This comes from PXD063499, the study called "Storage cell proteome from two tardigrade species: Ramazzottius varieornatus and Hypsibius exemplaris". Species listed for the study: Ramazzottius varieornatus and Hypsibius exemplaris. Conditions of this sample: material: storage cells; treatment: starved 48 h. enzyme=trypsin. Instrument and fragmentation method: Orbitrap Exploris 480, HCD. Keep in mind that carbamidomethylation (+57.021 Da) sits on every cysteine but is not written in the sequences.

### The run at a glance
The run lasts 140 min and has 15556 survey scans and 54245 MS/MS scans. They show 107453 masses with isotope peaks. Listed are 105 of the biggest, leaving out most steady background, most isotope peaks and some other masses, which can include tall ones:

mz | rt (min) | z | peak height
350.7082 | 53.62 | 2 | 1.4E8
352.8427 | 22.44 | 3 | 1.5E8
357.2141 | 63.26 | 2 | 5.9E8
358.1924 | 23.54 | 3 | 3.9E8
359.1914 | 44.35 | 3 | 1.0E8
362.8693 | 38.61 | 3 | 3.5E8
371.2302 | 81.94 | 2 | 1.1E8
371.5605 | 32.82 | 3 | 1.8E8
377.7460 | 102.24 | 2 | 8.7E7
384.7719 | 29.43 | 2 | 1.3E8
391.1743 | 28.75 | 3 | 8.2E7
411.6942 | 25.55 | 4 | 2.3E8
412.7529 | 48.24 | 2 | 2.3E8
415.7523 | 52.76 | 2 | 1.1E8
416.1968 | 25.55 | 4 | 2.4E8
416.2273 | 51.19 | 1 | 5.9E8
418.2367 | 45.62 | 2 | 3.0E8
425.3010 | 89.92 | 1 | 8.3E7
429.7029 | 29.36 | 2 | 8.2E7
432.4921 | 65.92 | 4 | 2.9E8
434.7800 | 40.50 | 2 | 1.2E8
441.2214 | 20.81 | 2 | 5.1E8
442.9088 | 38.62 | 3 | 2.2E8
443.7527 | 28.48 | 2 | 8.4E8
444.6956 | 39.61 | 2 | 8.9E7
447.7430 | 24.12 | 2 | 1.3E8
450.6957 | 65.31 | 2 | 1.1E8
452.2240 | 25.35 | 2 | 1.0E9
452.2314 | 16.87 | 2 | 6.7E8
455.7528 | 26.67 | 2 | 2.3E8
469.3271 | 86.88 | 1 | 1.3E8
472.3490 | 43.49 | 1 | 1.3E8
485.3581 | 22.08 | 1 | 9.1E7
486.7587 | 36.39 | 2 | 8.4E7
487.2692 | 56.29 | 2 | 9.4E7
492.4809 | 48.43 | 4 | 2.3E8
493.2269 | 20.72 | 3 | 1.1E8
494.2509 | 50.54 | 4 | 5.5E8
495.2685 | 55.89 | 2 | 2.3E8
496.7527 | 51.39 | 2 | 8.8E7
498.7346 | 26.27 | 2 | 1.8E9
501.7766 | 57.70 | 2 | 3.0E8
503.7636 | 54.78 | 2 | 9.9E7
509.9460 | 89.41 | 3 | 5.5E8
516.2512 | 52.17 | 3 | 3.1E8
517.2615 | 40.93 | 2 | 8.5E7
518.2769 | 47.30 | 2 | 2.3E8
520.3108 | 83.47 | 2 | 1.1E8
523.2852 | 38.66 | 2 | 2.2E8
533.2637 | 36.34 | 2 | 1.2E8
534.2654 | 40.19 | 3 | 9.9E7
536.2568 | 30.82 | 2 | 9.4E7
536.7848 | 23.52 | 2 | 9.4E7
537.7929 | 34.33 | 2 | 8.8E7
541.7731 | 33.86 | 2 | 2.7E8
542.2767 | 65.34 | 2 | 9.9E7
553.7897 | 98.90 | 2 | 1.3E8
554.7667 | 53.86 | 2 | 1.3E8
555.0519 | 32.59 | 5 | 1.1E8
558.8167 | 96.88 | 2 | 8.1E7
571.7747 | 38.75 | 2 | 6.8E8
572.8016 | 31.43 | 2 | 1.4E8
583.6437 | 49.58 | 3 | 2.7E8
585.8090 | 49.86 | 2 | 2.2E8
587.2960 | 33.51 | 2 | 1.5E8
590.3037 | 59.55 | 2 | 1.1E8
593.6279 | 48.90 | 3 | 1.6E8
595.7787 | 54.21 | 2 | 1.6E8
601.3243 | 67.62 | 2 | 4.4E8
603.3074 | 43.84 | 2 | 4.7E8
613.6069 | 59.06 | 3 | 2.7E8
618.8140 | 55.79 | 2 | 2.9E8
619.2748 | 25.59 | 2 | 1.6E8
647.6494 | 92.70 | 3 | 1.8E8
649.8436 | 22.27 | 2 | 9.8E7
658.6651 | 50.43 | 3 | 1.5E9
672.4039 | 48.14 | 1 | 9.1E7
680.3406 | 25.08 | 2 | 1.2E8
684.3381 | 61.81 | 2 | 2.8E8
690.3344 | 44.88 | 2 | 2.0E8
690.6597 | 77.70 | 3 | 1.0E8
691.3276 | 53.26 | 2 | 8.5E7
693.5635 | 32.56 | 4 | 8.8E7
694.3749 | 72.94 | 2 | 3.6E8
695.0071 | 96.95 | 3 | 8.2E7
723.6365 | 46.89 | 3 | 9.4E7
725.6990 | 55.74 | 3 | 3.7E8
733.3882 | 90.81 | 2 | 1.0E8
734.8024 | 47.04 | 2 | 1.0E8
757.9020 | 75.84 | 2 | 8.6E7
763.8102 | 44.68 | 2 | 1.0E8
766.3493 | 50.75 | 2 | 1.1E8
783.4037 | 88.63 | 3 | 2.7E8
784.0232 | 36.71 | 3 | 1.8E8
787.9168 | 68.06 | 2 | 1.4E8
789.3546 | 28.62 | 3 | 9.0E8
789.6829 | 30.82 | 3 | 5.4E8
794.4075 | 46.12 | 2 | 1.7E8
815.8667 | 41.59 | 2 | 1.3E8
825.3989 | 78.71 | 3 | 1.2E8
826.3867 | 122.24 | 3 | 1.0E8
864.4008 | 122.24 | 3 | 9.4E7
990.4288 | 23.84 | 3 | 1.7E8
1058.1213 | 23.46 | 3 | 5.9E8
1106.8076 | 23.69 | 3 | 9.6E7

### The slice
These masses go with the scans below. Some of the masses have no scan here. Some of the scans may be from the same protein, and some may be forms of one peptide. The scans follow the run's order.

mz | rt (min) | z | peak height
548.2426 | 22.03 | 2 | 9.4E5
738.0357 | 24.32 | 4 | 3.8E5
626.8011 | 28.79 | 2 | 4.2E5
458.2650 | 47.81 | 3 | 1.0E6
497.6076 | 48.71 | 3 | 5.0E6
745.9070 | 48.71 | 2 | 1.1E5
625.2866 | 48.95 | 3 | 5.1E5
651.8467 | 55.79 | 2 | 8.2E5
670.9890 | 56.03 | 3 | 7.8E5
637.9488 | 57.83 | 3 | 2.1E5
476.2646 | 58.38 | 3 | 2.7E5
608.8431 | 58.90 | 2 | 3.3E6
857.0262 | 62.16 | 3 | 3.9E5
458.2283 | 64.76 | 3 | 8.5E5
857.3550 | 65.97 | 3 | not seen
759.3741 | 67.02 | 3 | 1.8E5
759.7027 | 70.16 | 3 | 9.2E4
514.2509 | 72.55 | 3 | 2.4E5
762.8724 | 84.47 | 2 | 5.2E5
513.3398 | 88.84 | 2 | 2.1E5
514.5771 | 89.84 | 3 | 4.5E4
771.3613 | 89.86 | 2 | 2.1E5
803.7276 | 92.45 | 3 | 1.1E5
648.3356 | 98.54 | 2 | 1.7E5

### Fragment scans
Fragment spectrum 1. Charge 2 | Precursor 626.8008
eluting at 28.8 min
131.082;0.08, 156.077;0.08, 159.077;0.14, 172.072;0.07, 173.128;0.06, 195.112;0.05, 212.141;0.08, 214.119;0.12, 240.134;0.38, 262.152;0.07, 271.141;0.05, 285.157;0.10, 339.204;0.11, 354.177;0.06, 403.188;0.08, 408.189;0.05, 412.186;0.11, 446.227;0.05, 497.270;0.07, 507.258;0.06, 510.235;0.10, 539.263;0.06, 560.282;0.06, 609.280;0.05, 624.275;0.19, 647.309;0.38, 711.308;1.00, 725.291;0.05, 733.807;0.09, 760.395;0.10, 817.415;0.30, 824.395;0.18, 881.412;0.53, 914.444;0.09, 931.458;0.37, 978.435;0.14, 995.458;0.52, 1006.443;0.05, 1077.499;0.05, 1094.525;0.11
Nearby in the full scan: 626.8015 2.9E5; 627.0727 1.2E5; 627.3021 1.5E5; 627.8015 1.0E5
Peak labels: 131.082 a2, 159.077 b2, 172.072 int. NG, 214.119 int. VN, 240.134 b3-H2O, 262.152 y2, 271.141 int. VNG, 285.157 int. NGL, 354.177 b4-H2O, 412.186 b5-NH3, 510.235 y4, 560.282 y5-CH4SO, 624.275 y5, 647.309 y6-CH4SO, 711.308 y6, 760.395 y7-CH4SO, 817.415 y8-CH4SO, 824.395 y7, 881.412 y8, 931.458 y9-CH4SO, 978.435 y9-NH3, 995.458 y9, 1077.499 y10-NH3, 1094.525 y10
Peptide call: GTVNGLSNTM[Oxidation]SR [confident, 99%]
From: Uncharacterized protein (RvY_12965-1, A0A1D1VTU0)

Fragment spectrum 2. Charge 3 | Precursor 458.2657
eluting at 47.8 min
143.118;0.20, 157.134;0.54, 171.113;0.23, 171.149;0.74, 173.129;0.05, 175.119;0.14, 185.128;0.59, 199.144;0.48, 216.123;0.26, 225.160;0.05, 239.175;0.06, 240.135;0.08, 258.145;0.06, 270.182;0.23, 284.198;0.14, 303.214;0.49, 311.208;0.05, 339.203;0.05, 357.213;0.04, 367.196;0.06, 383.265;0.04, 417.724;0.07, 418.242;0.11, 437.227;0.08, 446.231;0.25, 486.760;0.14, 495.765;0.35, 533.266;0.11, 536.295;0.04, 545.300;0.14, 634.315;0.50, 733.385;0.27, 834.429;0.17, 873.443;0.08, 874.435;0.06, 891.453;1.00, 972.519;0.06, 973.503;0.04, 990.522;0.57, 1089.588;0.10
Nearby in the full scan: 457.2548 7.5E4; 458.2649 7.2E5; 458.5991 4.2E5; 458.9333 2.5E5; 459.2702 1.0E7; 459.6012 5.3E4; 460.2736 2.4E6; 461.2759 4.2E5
Peak labels: 143.118 int. AV-CO, 157.134 a2, 171.113 int. AV, 171.149 int. VV-CO, 175.119 y1, 185.128 b2, 199.144 int. VV, 240.135 int. VGT-H2O, 258.145 int. VGT, 270.182 int. AVV, 284.198 b3, 303.214 y2, 357.213 int. VVGT, 367.196 y6^2, 383.265 b4, 417.724 y7^2, 418.242 y3, 437.227 y8-H2O^2, 446.231 y8^2, 486.760 y9-H2O^2, 495.765 y9^2, 533.266 y4, 536.295 y10-H2O^2, 545.300 y10^2, 634.315 y5, 733.385 y6, 834.429 y7, 873.443 y8-H2O, 874.435 y8-NH3, 891.453 y8, 972.519 y9-H2O, 973.503 y9-NH3, 990.522 y9, 1089.588 y10
Peptide call: IAVVVGTVTDDKR [confident, 99%]
From: Large ribosomal subunit protein eL18 (RvY_05693-1, A0A1D1UWF6)

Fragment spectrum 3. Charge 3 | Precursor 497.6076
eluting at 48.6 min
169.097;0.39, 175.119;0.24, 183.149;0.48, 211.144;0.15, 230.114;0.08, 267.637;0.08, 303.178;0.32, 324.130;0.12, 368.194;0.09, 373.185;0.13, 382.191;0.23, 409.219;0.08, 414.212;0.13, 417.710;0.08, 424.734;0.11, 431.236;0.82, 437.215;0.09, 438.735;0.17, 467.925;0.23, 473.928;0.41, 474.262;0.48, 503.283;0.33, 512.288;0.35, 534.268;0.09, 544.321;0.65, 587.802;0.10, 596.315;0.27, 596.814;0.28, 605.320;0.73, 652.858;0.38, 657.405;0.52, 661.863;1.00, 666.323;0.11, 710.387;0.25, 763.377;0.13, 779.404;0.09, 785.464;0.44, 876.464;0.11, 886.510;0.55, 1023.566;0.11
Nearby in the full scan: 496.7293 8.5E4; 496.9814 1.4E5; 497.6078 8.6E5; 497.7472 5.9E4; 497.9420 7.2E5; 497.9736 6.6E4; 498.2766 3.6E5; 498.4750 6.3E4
Peak labels: 169.097 b2, 175.119 y1, 183.149 int. PL-CO, 211.144 int. PL, 230.114 int. TQ, 303.178 y3, 324.130 int. GEH, 414.212 y4-NH3, 417.710 b8^2, 431.236 y4, 437.215 int. LGEH, 473.928 y13^3, 474.262 y13^3 isotope, 503.283 y9-H2O^2, 512.288 y9^2, 534.268 int. PLGEH, 544.321 y5, 596.315 y11-H2O^2, 596.814 y11-H2O^2 isotope, 605.320 y11^2, 652.858 y12-H2O^2, 657.405 y6, 661.863 y12^2, 710.387 y13^2, 785.464 y7, 886.510 y8, 1023.566 y9
Peptide call: APLGEHTQLLQGAR [confident, 99%]
From: Large ribosomal subunit protein eL18 (RvY_05693-1, A0A1D1UWF6)

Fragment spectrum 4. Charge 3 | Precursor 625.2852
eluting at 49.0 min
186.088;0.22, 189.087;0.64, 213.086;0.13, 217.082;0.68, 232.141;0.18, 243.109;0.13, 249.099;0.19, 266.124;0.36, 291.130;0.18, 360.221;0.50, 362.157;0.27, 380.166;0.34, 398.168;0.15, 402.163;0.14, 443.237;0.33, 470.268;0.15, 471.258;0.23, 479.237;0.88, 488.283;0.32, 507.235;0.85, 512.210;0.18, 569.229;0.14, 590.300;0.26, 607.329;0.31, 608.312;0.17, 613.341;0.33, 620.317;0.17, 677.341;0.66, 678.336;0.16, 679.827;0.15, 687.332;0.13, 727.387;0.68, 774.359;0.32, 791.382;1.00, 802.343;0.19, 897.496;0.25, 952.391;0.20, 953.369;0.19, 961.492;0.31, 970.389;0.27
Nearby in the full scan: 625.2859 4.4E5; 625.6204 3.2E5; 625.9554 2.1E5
Peak labels: 186.088 int. GQ, 189.087 a2, 213.086 int. PD, 217.082 b2, 232.141 y2, 243.109 int. GQG, 398.168 int. PDGQ, 402.163 b4, 443.237 y4-CH4SO, 507.235 y4, 613.341 y6-CH4SO, 620.317 y5, 677.341 y6, 679.827 y13^2, 727.387 y7-CH4SO, 774.359 y7-NH3, 791.382 y7, 897.496 y9-CH4SO, 953.369 b11-NH3, 961.492 y9, 970.389 b11
Peptide call: SEGQGGPDGQGLNGIM[Oxidation]QGR [confident, 99%]
From: Uncharacterized protein (RvY_12965-1, A0A1D1VTU0)

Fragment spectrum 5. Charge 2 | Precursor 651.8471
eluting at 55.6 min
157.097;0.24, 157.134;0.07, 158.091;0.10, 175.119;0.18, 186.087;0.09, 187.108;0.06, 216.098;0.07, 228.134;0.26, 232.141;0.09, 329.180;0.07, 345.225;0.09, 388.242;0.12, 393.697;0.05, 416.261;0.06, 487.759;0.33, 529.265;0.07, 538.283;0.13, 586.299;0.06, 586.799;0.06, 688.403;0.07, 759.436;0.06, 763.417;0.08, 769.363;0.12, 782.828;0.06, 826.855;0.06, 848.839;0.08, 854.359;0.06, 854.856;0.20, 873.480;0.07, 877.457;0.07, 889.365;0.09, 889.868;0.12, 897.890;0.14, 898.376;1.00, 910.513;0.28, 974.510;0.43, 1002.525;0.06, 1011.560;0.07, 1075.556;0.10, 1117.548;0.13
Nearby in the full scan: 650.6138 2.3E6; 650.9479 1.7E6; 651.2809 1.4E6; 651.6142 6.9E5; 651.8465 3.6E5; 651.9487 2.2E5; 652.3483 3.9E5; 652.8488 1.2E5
Peak labels: 158.091 y1-NH3, 175.119 y1, 228.134 b2, 232.141 y2, 329.180 b3, 345.225 y3, 416.261 y4, 487.759 y9^2, 538.283 y10^2, 586.299 y11-H2O^2, 586.799 y11-H2O^2 isotope, 763.417 y7, 877.457 y8, 910.513 y9-CH4SO, 974.510 y9, 1011.560 y10-CH4SO, 1075.556 y10
Peptide call: INTPNSM[Oxidation]IALGR [confident, 98%]
From: Uncharacterized protein (RvY_12965-1, A0A1D1VTU0)

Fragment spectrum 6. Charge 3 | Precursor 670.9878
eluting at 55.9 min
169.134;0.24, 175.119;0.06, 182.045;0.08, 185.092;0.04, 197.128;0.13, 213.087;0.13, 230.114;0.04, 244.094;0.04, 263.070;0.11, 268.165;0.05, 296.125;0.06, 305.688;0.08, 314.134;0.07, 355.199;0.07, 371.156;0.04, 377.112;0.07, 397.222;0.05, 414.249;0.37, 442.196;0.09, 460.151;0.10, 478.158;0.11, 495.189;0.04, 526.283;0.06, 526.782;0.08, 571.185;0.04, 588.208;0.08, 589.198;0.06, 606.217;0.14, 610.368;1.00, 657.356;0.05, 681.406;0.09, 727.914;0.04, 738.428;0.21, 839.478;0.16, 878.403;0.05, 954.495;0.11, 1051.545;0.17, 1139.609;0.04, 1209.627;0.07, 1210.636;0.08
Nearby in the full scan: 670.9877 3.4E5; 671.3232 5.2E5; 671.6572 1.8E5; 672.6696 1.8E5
Peak labels: 169.134 int. PV-CO, 175.119 y1, 185.092 int. SP, 197.128 int. PV, 213.087 int. PD, 230.114 int. TQ, 263.070 b2, 268.165 int. PVA, 296.125 int. PDT-H2O, 305.688 y6^2, 314.134 int. PDT, 355.199 int. PVAS, 371.156 int. ASPD, 377.112 b3, 397.222 y4-NH3, 414.249 y4, 442.196 int. PDTGA, 460.151 b4-H2O, 478.158 b4, 526.283 y11^2, 588.208 b5-H2O, 589.198 b5-NH3, 606.217 b5, 610.368 y6, 681.406 y7, 738.428 y8, 839.478 y9, 954.495 y10, 1051.545 y11, 1209.627 y13, 1210.636 y13 isotope
Peptide call: DM[Oxidation]NTQPVASPDTGAPVPAAR [confident, 99%]
From: Uncharacterized protein (RvY_12965-1, A0A1D1VTU0)

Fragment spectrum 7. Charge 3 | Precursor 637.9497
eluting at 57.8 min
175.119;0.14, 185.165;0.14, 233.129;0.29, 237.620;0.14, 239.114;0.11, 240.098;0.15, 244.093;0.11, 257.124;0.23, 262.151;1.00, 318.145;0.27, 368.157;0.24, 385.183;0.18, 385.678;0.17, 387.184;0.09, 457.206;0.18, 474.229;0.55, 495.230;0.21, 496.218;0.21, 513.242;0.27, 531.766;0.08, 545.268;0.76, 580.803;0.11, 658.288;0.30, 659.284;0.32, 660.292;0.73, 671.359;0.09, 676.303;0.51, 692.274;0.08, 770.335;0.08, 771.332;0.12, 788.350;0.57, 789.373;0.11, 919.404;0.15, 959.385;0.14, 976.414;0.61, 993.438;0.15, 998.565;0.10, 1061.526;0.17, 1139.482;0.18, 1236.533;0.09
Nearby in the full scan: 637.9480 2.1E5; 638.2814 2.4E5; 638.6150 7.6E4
Peak labels: 175.119 y1, 237.620 y4^2, 239.114 b2-H2O, 240.098 b2-NH3, 244.093 int. QD, 257.124 b2, 262.151 y2, 318.145 int. PYG, 368.157 b3-NH3, 385.183 b3, 385.678 y7-H2O^2, 457.206 y4-NH3, 474.229 y4, 495.230 b4-H2O, 496.218 b4-NH3, 513.242 b4, 545.268 y5, 658.288 b5-H2O, 659.284 b5-NH3, 660.292 y6, 676.303 b5, 692.274 int. PYGMQD, 770.335 y7-H2O, 771.332 y7-NH3, 788.350 y7, 919.404 y8, 959.385 y9-NH3, 976.414 y9, 993.438 b8, 1139.482 y10, 1236.533 y11
Peptide call: QQQQYPYGMQDAPDSR [confident, 99%]
From: Uncharacterized protein (RvY_12965-1, A0A1D1VTU0)

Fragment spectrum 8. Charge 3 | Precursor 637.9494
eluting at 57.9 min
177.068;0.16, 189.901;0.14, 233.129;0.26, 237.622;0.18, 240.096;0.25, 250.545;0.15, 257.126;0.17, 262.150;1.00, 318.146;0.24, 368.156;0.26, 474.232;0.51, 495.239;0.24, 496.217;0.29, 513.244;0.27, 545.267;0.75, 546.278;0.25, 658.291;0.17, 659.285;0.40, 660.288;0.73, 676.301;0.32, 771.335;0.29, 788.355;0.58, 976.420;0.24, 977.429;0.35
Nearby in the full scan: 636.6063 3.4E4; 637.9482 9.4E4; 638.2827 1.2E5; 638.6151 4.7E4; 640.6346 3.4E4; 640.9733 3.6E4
The same precursor as scan 7 and at about the same time. Shared peaks include scan 7's b5, y2, y4, y4^2, y5, y6, y7 and y9.
Peak labels: 237.622 y4^2, 240.096 b2-NH3, 257.126 b2, 262.150 y2, 318.146 int. PYG, 368.156 b3-NH3, 474.232 y4, 495.239 b4-H2O, 496.217 b4-NH3, 513.244 b4, 545.267 y5, 658.291 b5-H2O, 659.285 b5-NH3, 660.288 y6, 676.301 b5, 771.335 y7-NH3, 788.355 y7, 976.420 y9
Peptide call: QQQQYPYGMQDAPDSR [confident, 99%]
From: Uncharacterized protein (RvY_12965-1, A0A1D1VTU0)

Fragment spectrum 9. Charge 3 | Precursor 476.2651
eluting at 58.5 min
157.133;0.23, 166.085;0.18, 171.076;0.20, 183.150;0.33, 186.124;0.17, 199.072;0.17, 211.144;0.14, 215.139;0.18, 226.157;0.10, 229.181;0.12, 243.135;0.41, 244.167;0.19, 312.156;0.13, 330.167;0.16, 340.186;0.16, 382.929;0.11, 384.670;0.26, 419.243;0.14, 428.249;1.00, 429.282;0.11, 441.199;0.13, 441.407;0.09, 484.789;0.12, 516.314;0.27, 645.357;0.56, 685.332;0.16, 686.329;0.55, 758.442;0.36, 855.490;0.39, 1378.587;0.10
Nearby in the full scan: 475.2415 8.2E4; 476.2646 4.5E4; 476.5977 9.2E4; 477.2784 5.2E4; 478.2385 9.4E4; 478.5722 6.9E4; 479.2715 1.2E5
Peak labels: 183.150 int. IP-CO, 186.124 int. GK, 199.072 b2-H2O, 211.144 int. IP, 215.139 int. LE-CO, 226.157 y2-H2O, 243.135 int. LE, 244.167 y2, 312.156 b3-H2O, 330.167 b3, 340.186 int. EIP, 419.243 y8-H2O^2, 428.249 y8^2, 429.282 y4, 441.199 b4-H2O, 484.789 y9^2, 516.314 y5, 645.357 y6, 758.442 y7, 855.490 y8
Peptide call: ESLEIPLESGKPK [confident, 99%]
From: NADH dehydrogenase [ubiquinone] iron-sulfur protein 3, mitochondrial (RvY_18619-1, A0A1D1W7X0)

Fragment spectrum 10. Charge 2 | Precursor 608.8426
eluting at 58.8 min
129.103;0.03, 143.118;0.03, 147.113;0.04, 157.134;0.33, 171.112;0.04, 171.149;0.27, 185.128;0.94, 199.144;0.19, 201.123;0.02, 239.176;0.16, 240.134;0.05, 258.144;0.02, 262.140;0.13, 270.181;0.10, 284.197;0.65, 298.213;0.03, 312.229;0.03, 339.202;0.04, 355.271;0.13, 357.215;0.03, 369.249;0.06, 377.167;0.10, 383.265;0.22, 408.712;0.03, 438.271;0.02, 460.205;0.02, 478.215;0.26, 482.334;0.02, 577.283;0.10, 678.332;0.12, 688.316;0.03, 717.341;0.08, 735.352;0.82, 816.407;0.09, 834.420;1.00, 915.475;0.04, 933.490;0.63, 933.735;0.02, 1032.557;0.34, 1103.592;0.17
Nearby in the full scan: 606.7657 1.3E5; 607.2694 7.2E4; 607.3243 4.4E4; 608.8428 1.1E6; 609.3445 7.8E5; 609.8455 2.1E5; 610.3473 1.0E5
Compared with scan 2, this peptide measures about 156.10 Da lighter. The peaks in common include that scan's b2, b3 and b4. Moved by the same mass: scan 2's y2 to 147.113 (y1 here), y3 to 262.140 (y2 here), y4 to 377.167 (y3 here), y5 to 478.215 (y4 here), y6 to 577.283 (y5 here).
Peak labels: 129.103 y1-H2O, 143.118 int. AV-CO, 147.113 y1, 157.134 a2, 171.112 int. AV, 171.149 int. VV-CO, 185.128 b2, 199.144 int. VV, 201.123 int. TV, 240.134 int. VGT-H2O, 258.144 int. VGT, 262.140 y2, 270.181 int. AVV, 284.197 b3, 298.213 int. VVV, 355.271 a4, 357.215 int. VVGT, 369.249 int. AVVV, 377.167 y3, 383.265 b4, 408.712 y8-H2O^2, 460.205 y4-H2O, 478.215 y4, 482.334 b5, 577.283 y5, 678.332 y6, 717.341 y7-H2O, 735.352 y7, 816.407 y8-H2O, 834.420 y8, 915.475 y9-H2O, 933.490 y9, 1032.557 y10, 1103.592 y11
Peptide call: IAVVVGTVTDDK [confident, 99%]
From: Large ribosomal subunit protein eL18 (RvY_05693-1, A0A1D1UWF6)

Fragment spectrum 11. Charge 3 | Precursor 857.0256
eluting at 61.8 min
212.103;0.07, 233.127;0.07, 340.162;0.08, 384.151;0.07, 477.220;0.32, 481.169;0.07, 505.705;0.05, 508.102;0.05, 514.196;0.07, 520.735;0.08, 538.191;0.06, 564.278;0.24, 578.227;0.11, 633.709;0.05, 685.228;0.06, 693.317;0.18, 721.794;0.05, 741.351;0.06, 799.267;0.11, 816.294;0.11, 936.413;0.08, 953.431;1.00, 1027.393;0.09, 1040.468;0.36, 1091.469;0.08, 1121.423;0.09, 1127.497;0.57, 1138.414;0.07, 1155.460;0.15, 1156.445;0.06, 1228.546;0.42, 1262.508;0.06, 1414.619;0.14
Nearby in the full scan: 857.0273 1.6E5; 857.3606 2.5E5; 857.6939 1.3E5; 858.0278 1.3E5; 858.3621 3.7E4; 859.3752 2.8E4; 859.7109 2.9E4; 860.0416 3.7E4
Peak labels: 212.103 int. PN, 340.162 int. PNQ, 384.151 b4, 477.220 y8^2, 481.169 b5-NH3, 520.735 y9^2, 538.191 b6-NH3, 564.278 y5, 685.228 b7-NH3, 693.317 y6, 799.267 b8-NH3, 816.294 b8, 936.413 y8-NH3, 953.431 y8, 1027.393 b10, 1040.468 y9, 1127.497 y10, 1138.414 b11-NH3, 1155.460 b11, 1228.546 y11, 1414.619 y12
Peptide call: GPNDNGM[Oxidation]NPNQWTSSPYESTNSR [fairly confident, 90%]
From: Uncharacterized protein (RvY_12965-1, A0A1D1VTU0)

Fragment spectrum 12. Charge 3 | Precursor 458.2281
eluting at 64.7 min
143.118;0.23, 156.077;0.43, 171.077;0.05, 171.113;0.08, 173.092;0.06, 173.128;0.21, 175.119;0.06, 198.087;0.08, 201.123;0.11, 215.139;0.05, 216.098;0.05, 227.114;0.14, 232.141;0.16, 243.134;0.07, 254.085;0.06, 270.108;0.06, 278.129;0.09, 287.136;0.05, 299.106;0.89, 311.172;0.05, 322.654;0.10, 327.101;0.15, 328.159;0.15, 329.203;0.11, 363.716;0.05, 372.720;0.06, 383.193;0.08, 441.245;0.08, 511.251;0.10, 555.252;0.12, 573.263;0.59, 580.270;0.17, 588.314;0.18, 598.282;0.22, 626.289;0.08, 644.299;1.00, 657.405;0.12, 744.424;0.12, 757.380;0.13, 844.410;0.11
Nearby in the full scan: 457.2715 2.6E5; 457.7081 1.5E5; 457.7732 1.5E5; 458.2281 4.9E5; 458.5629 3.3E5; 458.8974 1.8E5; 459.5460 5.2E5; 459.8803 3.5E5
Peak labels: 173.128 int. SL-CO, 175.119 y1, 198.087 b2-H2O, 201.123 int. SL, 215.139 int. LE-CO, 216.098 b2, 232.141 y2, 243.134 int. LE, 270.108 int. T[Dehydrated]EG, 278.129 y5-H2O^2, 287.136 y5^2, 311.172 b3-H2O, 322.654 y6^2, 511.251 b5-H2O, 555.252 y5-H2O, 573.263 y5, 598.282 b6-H2O, 626.289 y6-H2O, 644.299 y6, 757.380 y7, 844.410 y8
Peptide call: QSLEASLAET[Dehydrated]EGR [tentative, 45%]; alternatively QSLEASLAE[Dehydrated]TEGR [doubtful, 20%]; alternatively QSLEASLAETE[Dehydrated]GR [doubtful, 20%]
These differ only in where the modification sits.

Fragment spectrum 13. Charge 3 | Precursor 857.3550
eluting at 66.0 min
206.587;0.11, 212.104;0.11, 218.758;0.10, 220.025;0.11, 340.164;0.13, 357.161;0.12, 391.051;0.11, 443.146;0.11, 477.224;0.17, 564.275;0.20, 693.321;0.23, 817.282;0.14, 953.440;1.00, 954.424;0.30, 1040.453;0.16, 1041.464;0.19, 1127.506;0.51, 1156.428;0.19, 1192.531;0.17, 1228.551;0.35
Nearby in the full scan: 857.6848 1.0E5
Relative to scan 11, the neutral mass is about 0.99 Da heavier. Shared peaks include scan 11's y5, y6, y8, y8^2, y10 and y11. Moved by the same mass: that scan's b8 to 817.282, b11 to 1156.428.
Peak labels: 212.104 int. PN, 340.164 int. PNQ, 477.224 y8^2, 564.275 y5, 693.321 y6, 817.282 b8, 953.440 y8, 1127.506 y10, 1156.428 b11, 1228.551 y11
Peptide call: GPNDN[Deamidated]GM[Oxidation]NPNQWTSSPYESTNSR [tentative, 60%]; alternatively GPNDNGM[Oxidation]N[Deamidated]PNQWTSSPYESTNSR [doubtful, 15%]; alternatively GPN[Deamidated]DNGM[Oxidation]NPNQWTSSPYESTNSR [doubtful, 10%]
From: Uncharacterized protein (RvY_12965-1, A0A1D1VTU0)

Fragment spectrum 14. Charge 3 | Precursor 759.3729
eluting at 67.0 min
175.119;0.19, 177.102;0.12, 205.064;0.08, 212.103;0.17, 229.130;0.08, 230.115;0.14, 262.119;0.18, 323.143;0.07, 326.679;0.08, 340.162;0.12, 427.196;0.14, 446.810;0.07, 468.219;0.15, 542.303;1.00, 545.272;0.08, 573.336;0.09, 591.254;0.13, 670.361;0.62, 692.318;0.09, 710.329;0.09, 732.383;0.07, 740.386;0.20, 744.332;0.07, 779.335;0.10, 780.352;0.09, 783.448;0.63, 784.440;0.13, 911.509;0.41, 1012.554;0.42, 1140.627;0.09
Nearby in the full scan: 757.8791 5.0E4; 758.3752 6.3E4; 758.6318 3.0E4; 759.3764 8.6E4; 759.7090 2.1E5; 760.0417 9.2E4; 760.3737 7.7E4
Peak labels: 175.119 y1, 177.102 a2, 205.064 int. GM[Oxidation], 212.103 int. PN, 230.115 int. QT, 262.119 b3, 340.162 int. PNQ, 427.196 int. SPNQ, 468.219 int. PNQQ, 542.303 y5, 545.272 b6-CH4SO, 591.254 b6-H2O, 670.361 y6, 692.318 b7-H2O, 710.329 b7, 740.386 y13^2, 779.335 b8-H2O, 783.448 y7, 911.509 y8, 1012.554 y9, 1140.627 y10
Peptide call: GFGM[Oxidation]SLTSPNQQTQIQPNGVR [confident, 99%]
From: Uncharacterized protein (RvY_12965-1, A0A1D1VTU0)

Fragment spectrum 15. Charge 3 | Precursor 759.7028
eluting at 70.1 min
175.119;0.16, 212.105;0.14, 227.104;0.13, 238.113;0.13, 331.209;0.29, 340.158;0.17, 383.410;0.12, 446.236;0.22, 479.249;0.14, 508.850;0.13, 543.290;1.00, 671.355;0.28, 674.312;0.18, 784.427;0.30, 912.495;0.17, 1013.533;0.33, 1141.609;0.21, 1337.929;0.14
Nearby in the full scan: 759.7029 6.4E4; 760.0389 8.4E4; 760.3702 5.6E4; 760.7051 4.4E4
Against scan 14, the neutral mass is about 0.99 Da heavier. Shared peaks include that scan's y1. Shifted by that mass: that scan's y5 to 543.290, y6 to 671.355, y7 to 784.427, y8 to 912.495, y9 to 1013.533.
Peak labels: 175.119 y1, 212.105 int. PN, 331.209 y3, 446.236 y4, 543.290 y5, 671.355 y6, 784.427 y7, 912.495 y8, 1013.533 y9, 1141.609 y10
Peptide call: GFGM[Oxidation]SLTSPNQQTQIQPN[Deamidated]GVR [fairly confident, 85%]
From: Uncharacterized protein (RvY_12965-1, A0A1D1VTU0)

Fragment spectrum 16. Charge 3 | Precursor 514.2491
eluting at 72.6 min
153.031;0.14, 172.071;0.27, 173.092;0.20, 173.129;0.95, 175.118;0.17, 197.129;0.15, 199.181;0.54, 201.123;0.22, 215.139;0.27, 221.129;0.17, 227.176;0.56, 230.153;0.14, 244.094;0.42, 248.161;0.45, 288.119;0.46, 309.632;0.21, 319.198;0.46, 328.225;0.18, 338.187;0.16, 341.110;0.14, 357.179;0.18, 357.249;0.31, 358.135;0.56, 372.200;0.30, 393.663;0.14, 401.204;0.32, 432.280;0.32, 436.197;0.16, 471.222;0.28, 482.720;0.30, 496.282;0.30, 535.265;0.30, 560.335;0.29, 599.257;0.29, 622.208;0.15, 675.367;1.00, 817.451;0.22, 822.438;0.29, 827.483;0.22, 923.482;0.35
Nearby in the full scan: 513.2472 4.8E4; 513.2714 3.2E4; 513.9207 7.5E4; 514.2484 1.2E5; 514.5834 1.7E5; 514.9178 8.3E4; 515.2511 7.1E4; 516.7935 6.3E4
Peak labels: 172.071 b2, 230.153 y2-H2O, 244.094 int. GGE, 248.161 y2, 319.198 y3, 338.187 y6^2, 341.110 b4-NH3, 357.179 int. DQL, 358.135 b4, 432.280 y4, 471.222 b5, 560.335 y5, 675.367 y6, 822.438 y7, 923.482 y8
Peptide call: NGGEIM[Oxidation]TFDQLATK [confident, 99%]
From: Large ribosomal subunit protein eL18 (RvY_05693-1, A0A1D1UWF6)

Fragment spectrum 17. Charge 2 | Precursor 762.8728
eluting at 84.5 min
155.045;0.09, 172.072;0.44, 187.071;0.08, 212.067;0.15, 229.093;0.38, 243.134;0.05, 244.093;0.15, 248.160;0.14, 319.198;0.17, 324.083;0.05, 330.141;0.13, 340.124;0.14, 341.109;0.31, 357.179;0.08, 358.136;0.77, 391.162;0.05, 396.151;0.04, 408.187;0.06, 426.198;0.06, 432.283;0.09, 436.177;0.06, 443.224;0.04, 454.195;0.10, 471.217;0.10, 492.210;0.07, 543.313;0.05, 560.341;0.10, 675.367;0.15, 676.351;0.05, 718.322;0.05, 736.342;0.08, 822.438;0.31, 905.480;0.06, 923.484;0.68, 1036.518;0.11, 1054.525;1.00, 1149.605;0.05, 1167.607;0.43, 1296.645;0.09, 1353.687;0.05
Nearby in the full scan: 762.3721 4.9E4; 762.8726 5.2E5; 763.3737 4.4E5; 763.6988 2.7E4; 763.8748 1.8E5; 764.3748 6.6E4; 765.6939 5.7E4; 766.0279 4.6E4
Compared with scan 16, this peptide measures about 15.99 Da lighter. The peaks in common include that scan's b5, y2, y3, y4, y5, y6, y7 and y8.
Peak labels: 155.045 b2-NH3, 172.072 b2, 187.071 int. GE, 212.067 b3-NH3, 229.093 b3, 243.134 int. EI, 244.093 int. DQ, 248.160 y2, 319.198 y3, 330.141 a4, 340.124 b4-H2O, 341.109 b4-NH3, 357.179 int. DQL, 358.136 b4, 391.162 int. FDQ, 432.283 y4, 443.224 a5, 454.195 b5-NH3, 471.217 b5, 492.210 int. TFDQ, 543.313 y5-NH3, 560.341 y5, 675.367 y6, 822.438 y7, 905.480 y8-H2O, 923.484 y8, 1036.518 y9-H2O, 1054.525 y9, 1149.605 y10-H2O, 1167.607 y10, 1296.645 y11
Peptide call: NGGEIMTFDQLATK [confident, 99%]
From: Large ribosomal subunit protein eL18 (RvY_05693-1, A0A1D1UWF6)

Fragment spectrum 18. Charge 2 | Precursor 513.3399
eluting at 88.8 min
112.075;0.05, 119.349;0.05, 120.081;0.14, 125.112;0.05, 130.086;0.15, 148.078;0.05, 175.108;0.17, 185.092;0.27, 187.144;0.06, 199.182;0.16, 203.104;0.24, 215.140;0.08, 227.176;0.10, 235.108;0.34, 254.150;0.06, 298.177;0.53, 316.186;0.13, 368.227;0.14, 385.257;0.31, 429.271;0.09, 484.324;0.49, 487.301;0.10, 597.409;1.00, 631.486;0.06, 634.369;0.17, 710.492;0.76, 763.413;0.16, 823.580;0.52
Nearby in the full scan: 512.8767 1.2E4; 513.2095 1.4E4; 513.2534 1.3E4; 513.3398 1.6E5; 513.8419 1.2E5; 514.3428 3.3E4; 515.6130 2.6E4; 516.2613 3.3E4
Peak labels: 175.108 a2, 185.092 b2-H2O, 187.144 int. TL-CO, 199.182 int. LL-CO, 203.104 b2, 215.140 int. TL, 227.176 int. LL, 298.177 b3-H2O, 316.186 b3, 368.227 y3-NH3, 385.257 y3, 429.271 b4, 484.324 y4, 597.409 y5, 710.492 y6, 823.580 y7
Peptide call: TTLLIVPLR [confident, 99%]
From: Uncharacterized protein (RvY_12965-1, A0A1D1VTU0)

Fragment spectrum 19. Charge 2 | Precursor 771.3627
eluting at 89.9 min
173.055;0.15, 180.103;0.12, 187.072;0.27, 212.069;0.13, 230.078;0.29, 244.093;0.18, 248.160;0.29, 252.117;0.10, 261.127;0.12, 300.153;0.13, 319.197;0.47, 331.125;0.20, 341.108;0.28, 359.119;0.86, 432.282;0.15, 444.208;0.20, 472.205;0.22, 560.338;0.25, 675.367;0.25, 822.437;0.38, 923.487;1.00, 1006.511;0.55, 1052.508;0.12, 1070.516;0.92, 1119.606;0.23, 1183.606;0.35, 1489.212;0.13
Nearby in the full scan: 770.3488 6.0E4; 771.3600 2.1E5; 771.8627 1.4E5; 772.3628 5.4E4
Against scan 16, this peptide measures about 0.99 Da heavier. Recurring here: scan 16's y2, y3, y4, y5, y6, y7 and y8. Moved by the same mass: scan 16's b2 to 173.055, b4 to 359.119, b5 to 472.205.
Peak labels: 173.055 b2, 187.072 int. GE, 212.069 b3-H2O, 230.078 b3, 244.093 int. DQ, 248.160 y2, 261.127 int. IM[Oxidation], 300.153 int. GEI, 319.197 y3, 331.125 a4, 341.108 b4-H2O, 359.119 b4, 432.282 y4, 444.208 a5, 472.205 b5, 560.338 y5, 675.367 y6, 822.437 y7, 923.487 y8, 1052.508 y9-H2O, 1070.516 y9, 1119.606 y10-CH4SO, 1183.606 y10
Peptide call: N[Deamidated]GGEIM[Oxidation]TFDQLATK [confident, 98%]
From: Large ribosomal subunit protein eL18 (RvY_05693-1, A0A1D1UWF6)

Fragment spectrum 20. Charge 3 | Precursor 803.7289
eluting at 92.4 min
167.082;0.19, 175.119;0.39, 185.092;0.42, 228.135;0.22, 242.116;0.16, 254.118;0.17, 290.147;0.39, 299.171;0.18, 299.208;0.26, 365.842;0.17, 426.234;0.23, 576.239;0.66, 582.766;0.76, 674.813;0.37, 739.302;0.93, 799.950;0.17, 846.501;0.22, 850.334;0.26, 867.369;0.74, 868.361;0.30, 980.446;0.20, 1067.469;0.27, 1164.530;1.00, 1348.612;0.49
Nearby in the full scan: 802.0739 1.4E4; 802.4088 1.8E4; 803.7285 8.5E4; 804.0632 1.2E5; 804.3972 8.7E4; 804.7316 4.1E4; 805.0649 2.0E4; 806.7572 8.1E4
Peak labels: 167.082 int. SP-H2O, 175.119 y1, 185.092 int. SP, 228.135 b3, 242.116 int. GSP, 290.147 y2, 299.171 int. GAVA, 426.234 int. PSIQ, 576.239 y5, 582.766 y10^2, 674.813 y12^2, 739.302 y6, 850.334 y7-NH3, 867.369 y7, 980.446 y8, 1067.469 y9, 1164.530 y10, 1348.612 y12
Peptide call: VGAVATSLFAGSPSPSIQYGNDDR [fairly confident, 90%]
From: Uncharacterized protein (RvY_12965-1, A0A1D1VTU0)

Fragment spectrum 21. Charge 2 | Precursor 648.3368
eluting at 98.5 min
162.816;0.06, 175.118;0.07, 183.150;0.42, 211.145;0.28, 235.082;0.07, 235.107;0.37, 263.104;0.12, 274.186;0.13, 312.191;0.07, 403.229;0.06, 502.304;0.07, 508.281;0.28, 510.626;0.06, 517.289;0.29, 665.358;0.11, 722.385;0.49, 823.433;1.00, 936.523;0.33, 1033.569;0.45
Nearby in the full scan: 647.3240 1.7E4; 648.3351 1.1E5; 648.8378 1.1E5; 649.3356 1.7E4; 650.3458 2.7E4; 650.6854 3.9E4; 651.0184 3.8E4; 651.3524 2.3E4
Peak labels: 175.118 y1, 183.150 int. PL-CO, 211.145 int. PL, 235.107 a2, 263.104 b2, 274.186 y2, 312.191 int. PLT, 403.229 y3, 502.304 y4, 508.281 y9-H2O^2, 517.289 y9^2, 665.358 y5, 722.385 y6, 823.433 y7, 936.523 y8, 1033.569 y9
Peptide call: DFPLTGYVEVR [confident, 99%]
From: NADH dehydrogenase [ubiquinone] iron-sulfur protein 3, mitochondrial (RvY_18619-1, A0A1D1W7X0)

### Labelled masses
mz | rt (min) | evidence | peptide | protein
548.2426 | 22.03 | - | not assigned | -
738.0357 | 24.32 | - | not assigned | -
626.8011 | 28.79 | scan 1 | GTVNGLSNTM[Oxidation]SR | Uncharacterized protein (A0A1D1VTU0)
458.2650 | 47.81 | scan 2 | IAVVVGTVTDDKR | Large ribosomal subunit protein eL18 (A0A1D1UWF6)
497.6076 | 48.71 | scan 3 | APLGEHTQLLQGAR | Large ribosomal subunit protein eL18 (A0A1D1UWF6)
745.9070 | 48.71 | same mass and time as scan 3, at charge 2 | APLGEHTQLLQGAR | Large ribosomal subunit protein eL18 (A0A1D1UWF6)
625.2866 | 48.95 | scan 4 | SEGQGGPDGQGLNGIM[Oxidation]QGR | Uncharacterized protein (A0A1D1VTU0)
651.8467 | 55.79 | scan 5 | INTPNSM[Oxidation]IALGR | Uncharacterized protein (A0A1D1VTU0)
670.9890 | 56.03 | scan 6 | DM[Oxidation]NTQPVASPDTGAPVPAAR | Uncharacterized protein (A0A1D1VTU0)
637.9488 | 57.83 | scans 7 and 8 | QQQQYPYGMQDAPDSR | Uncharacterized protein (A0A1D1VTU0)
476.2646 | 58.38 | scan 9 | ESLEIPLESGKPK | NADH dehydrogenase [ubiquinone] iron-sulfur protein 3, mitochondrial (A0A1D1W7X0)
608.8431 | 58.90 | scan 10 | IAVVVGTVTDDK | Large ribosomal subunit protein eL18 (A0A1D1UWF6)
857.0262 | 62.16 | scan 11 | GPNDNGM[Oxidation]NPNQWTSSPYESTNSR | Uncharacterized protein (A0A1D1VTU0)
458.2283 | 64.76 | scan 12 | QSLEASLAET[Dehydrated]EGR (site uncertain) | -
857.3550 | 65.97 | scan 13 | GPNDN[Deamidated]GM[Oxidation]NPNQWTSSPYESTNSR (uncertain) | Uncharacterized protein (A0A1D1VTU0)
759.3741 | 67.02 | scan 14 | GFGM[Oxidation]SLTSPNQQTQIQPNGVR | Uncharacterized protein (A0A1D1VTU0)
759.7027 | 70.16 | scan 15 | GFGM[Oxidation]SLTSPNQQTQIQPN[Deamidated]GVR | Uncharacterized protein (A0A1D1VTU0)
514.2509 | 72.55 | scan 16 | NGGEIM[Oxidation]TFDQLATK | Large ribosomal subunit protein eL18 (A0A1D1UWF6)
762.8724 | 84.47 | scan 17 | NGGEIMTFDQLATK | Large ribosomal subunit protein eL18 (A0A1D1UWF6)
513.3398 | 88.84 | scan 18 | TTLLIVPLR | Uncharacterized protein (A0A1D1VTU0)
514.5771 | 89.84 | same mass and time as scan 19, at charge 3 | N[Deamidated]GGEIM[Oxidation]TFDQLATK | Large ribosomal subunit protein eL18 (A0A1D1UWF6)
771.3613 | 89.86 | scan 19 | N[Deamidated]GGEIM[Oxidation]TFDQLATK | Large ribosomal subunit protein eL18 (A0A1D1UWF6)
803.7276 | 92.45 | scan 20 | VGAVATSLFAGSPSPSIQYGNDDR | Uncharacterized protein (A0A1D1VTU0)
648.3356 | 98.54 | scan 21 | DFPLTGYVEVR | NADH dehydrogenase [ubiquinone] iron-sulfur protein 3, mitochondrial (A0A1D1W7X0)

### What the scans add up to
- Scans 1, 4, 5, 6, 7, 8, 11, 13, 14, 15, 18 and 20: 9 peptides of Uncharacterized protein (RvY_12965-1, A0A1D1VTU0). These scans cover residues 63-86, 105-143, 152-160, 177-196, 232-283 and 428-439 of its 592 residues.
- Scans 2, 3, 10, 16, 17 and 19: 4 peptides of Large ribosomal subunit protein eL18 (RvY_05693-1, A0A1D1UWF6). These scans cover residues 79-91 and 116-143 of its 188 residues.
- Scans 9 and 21: 2 peptides of NADH dehydrogenase [ubiquinone] iron-sulfur protein 3, mitochondrial (RvY_18619-1, A0A1D1W7X0). These scans cover residues 223-233 and 269-281 of its 338 residues.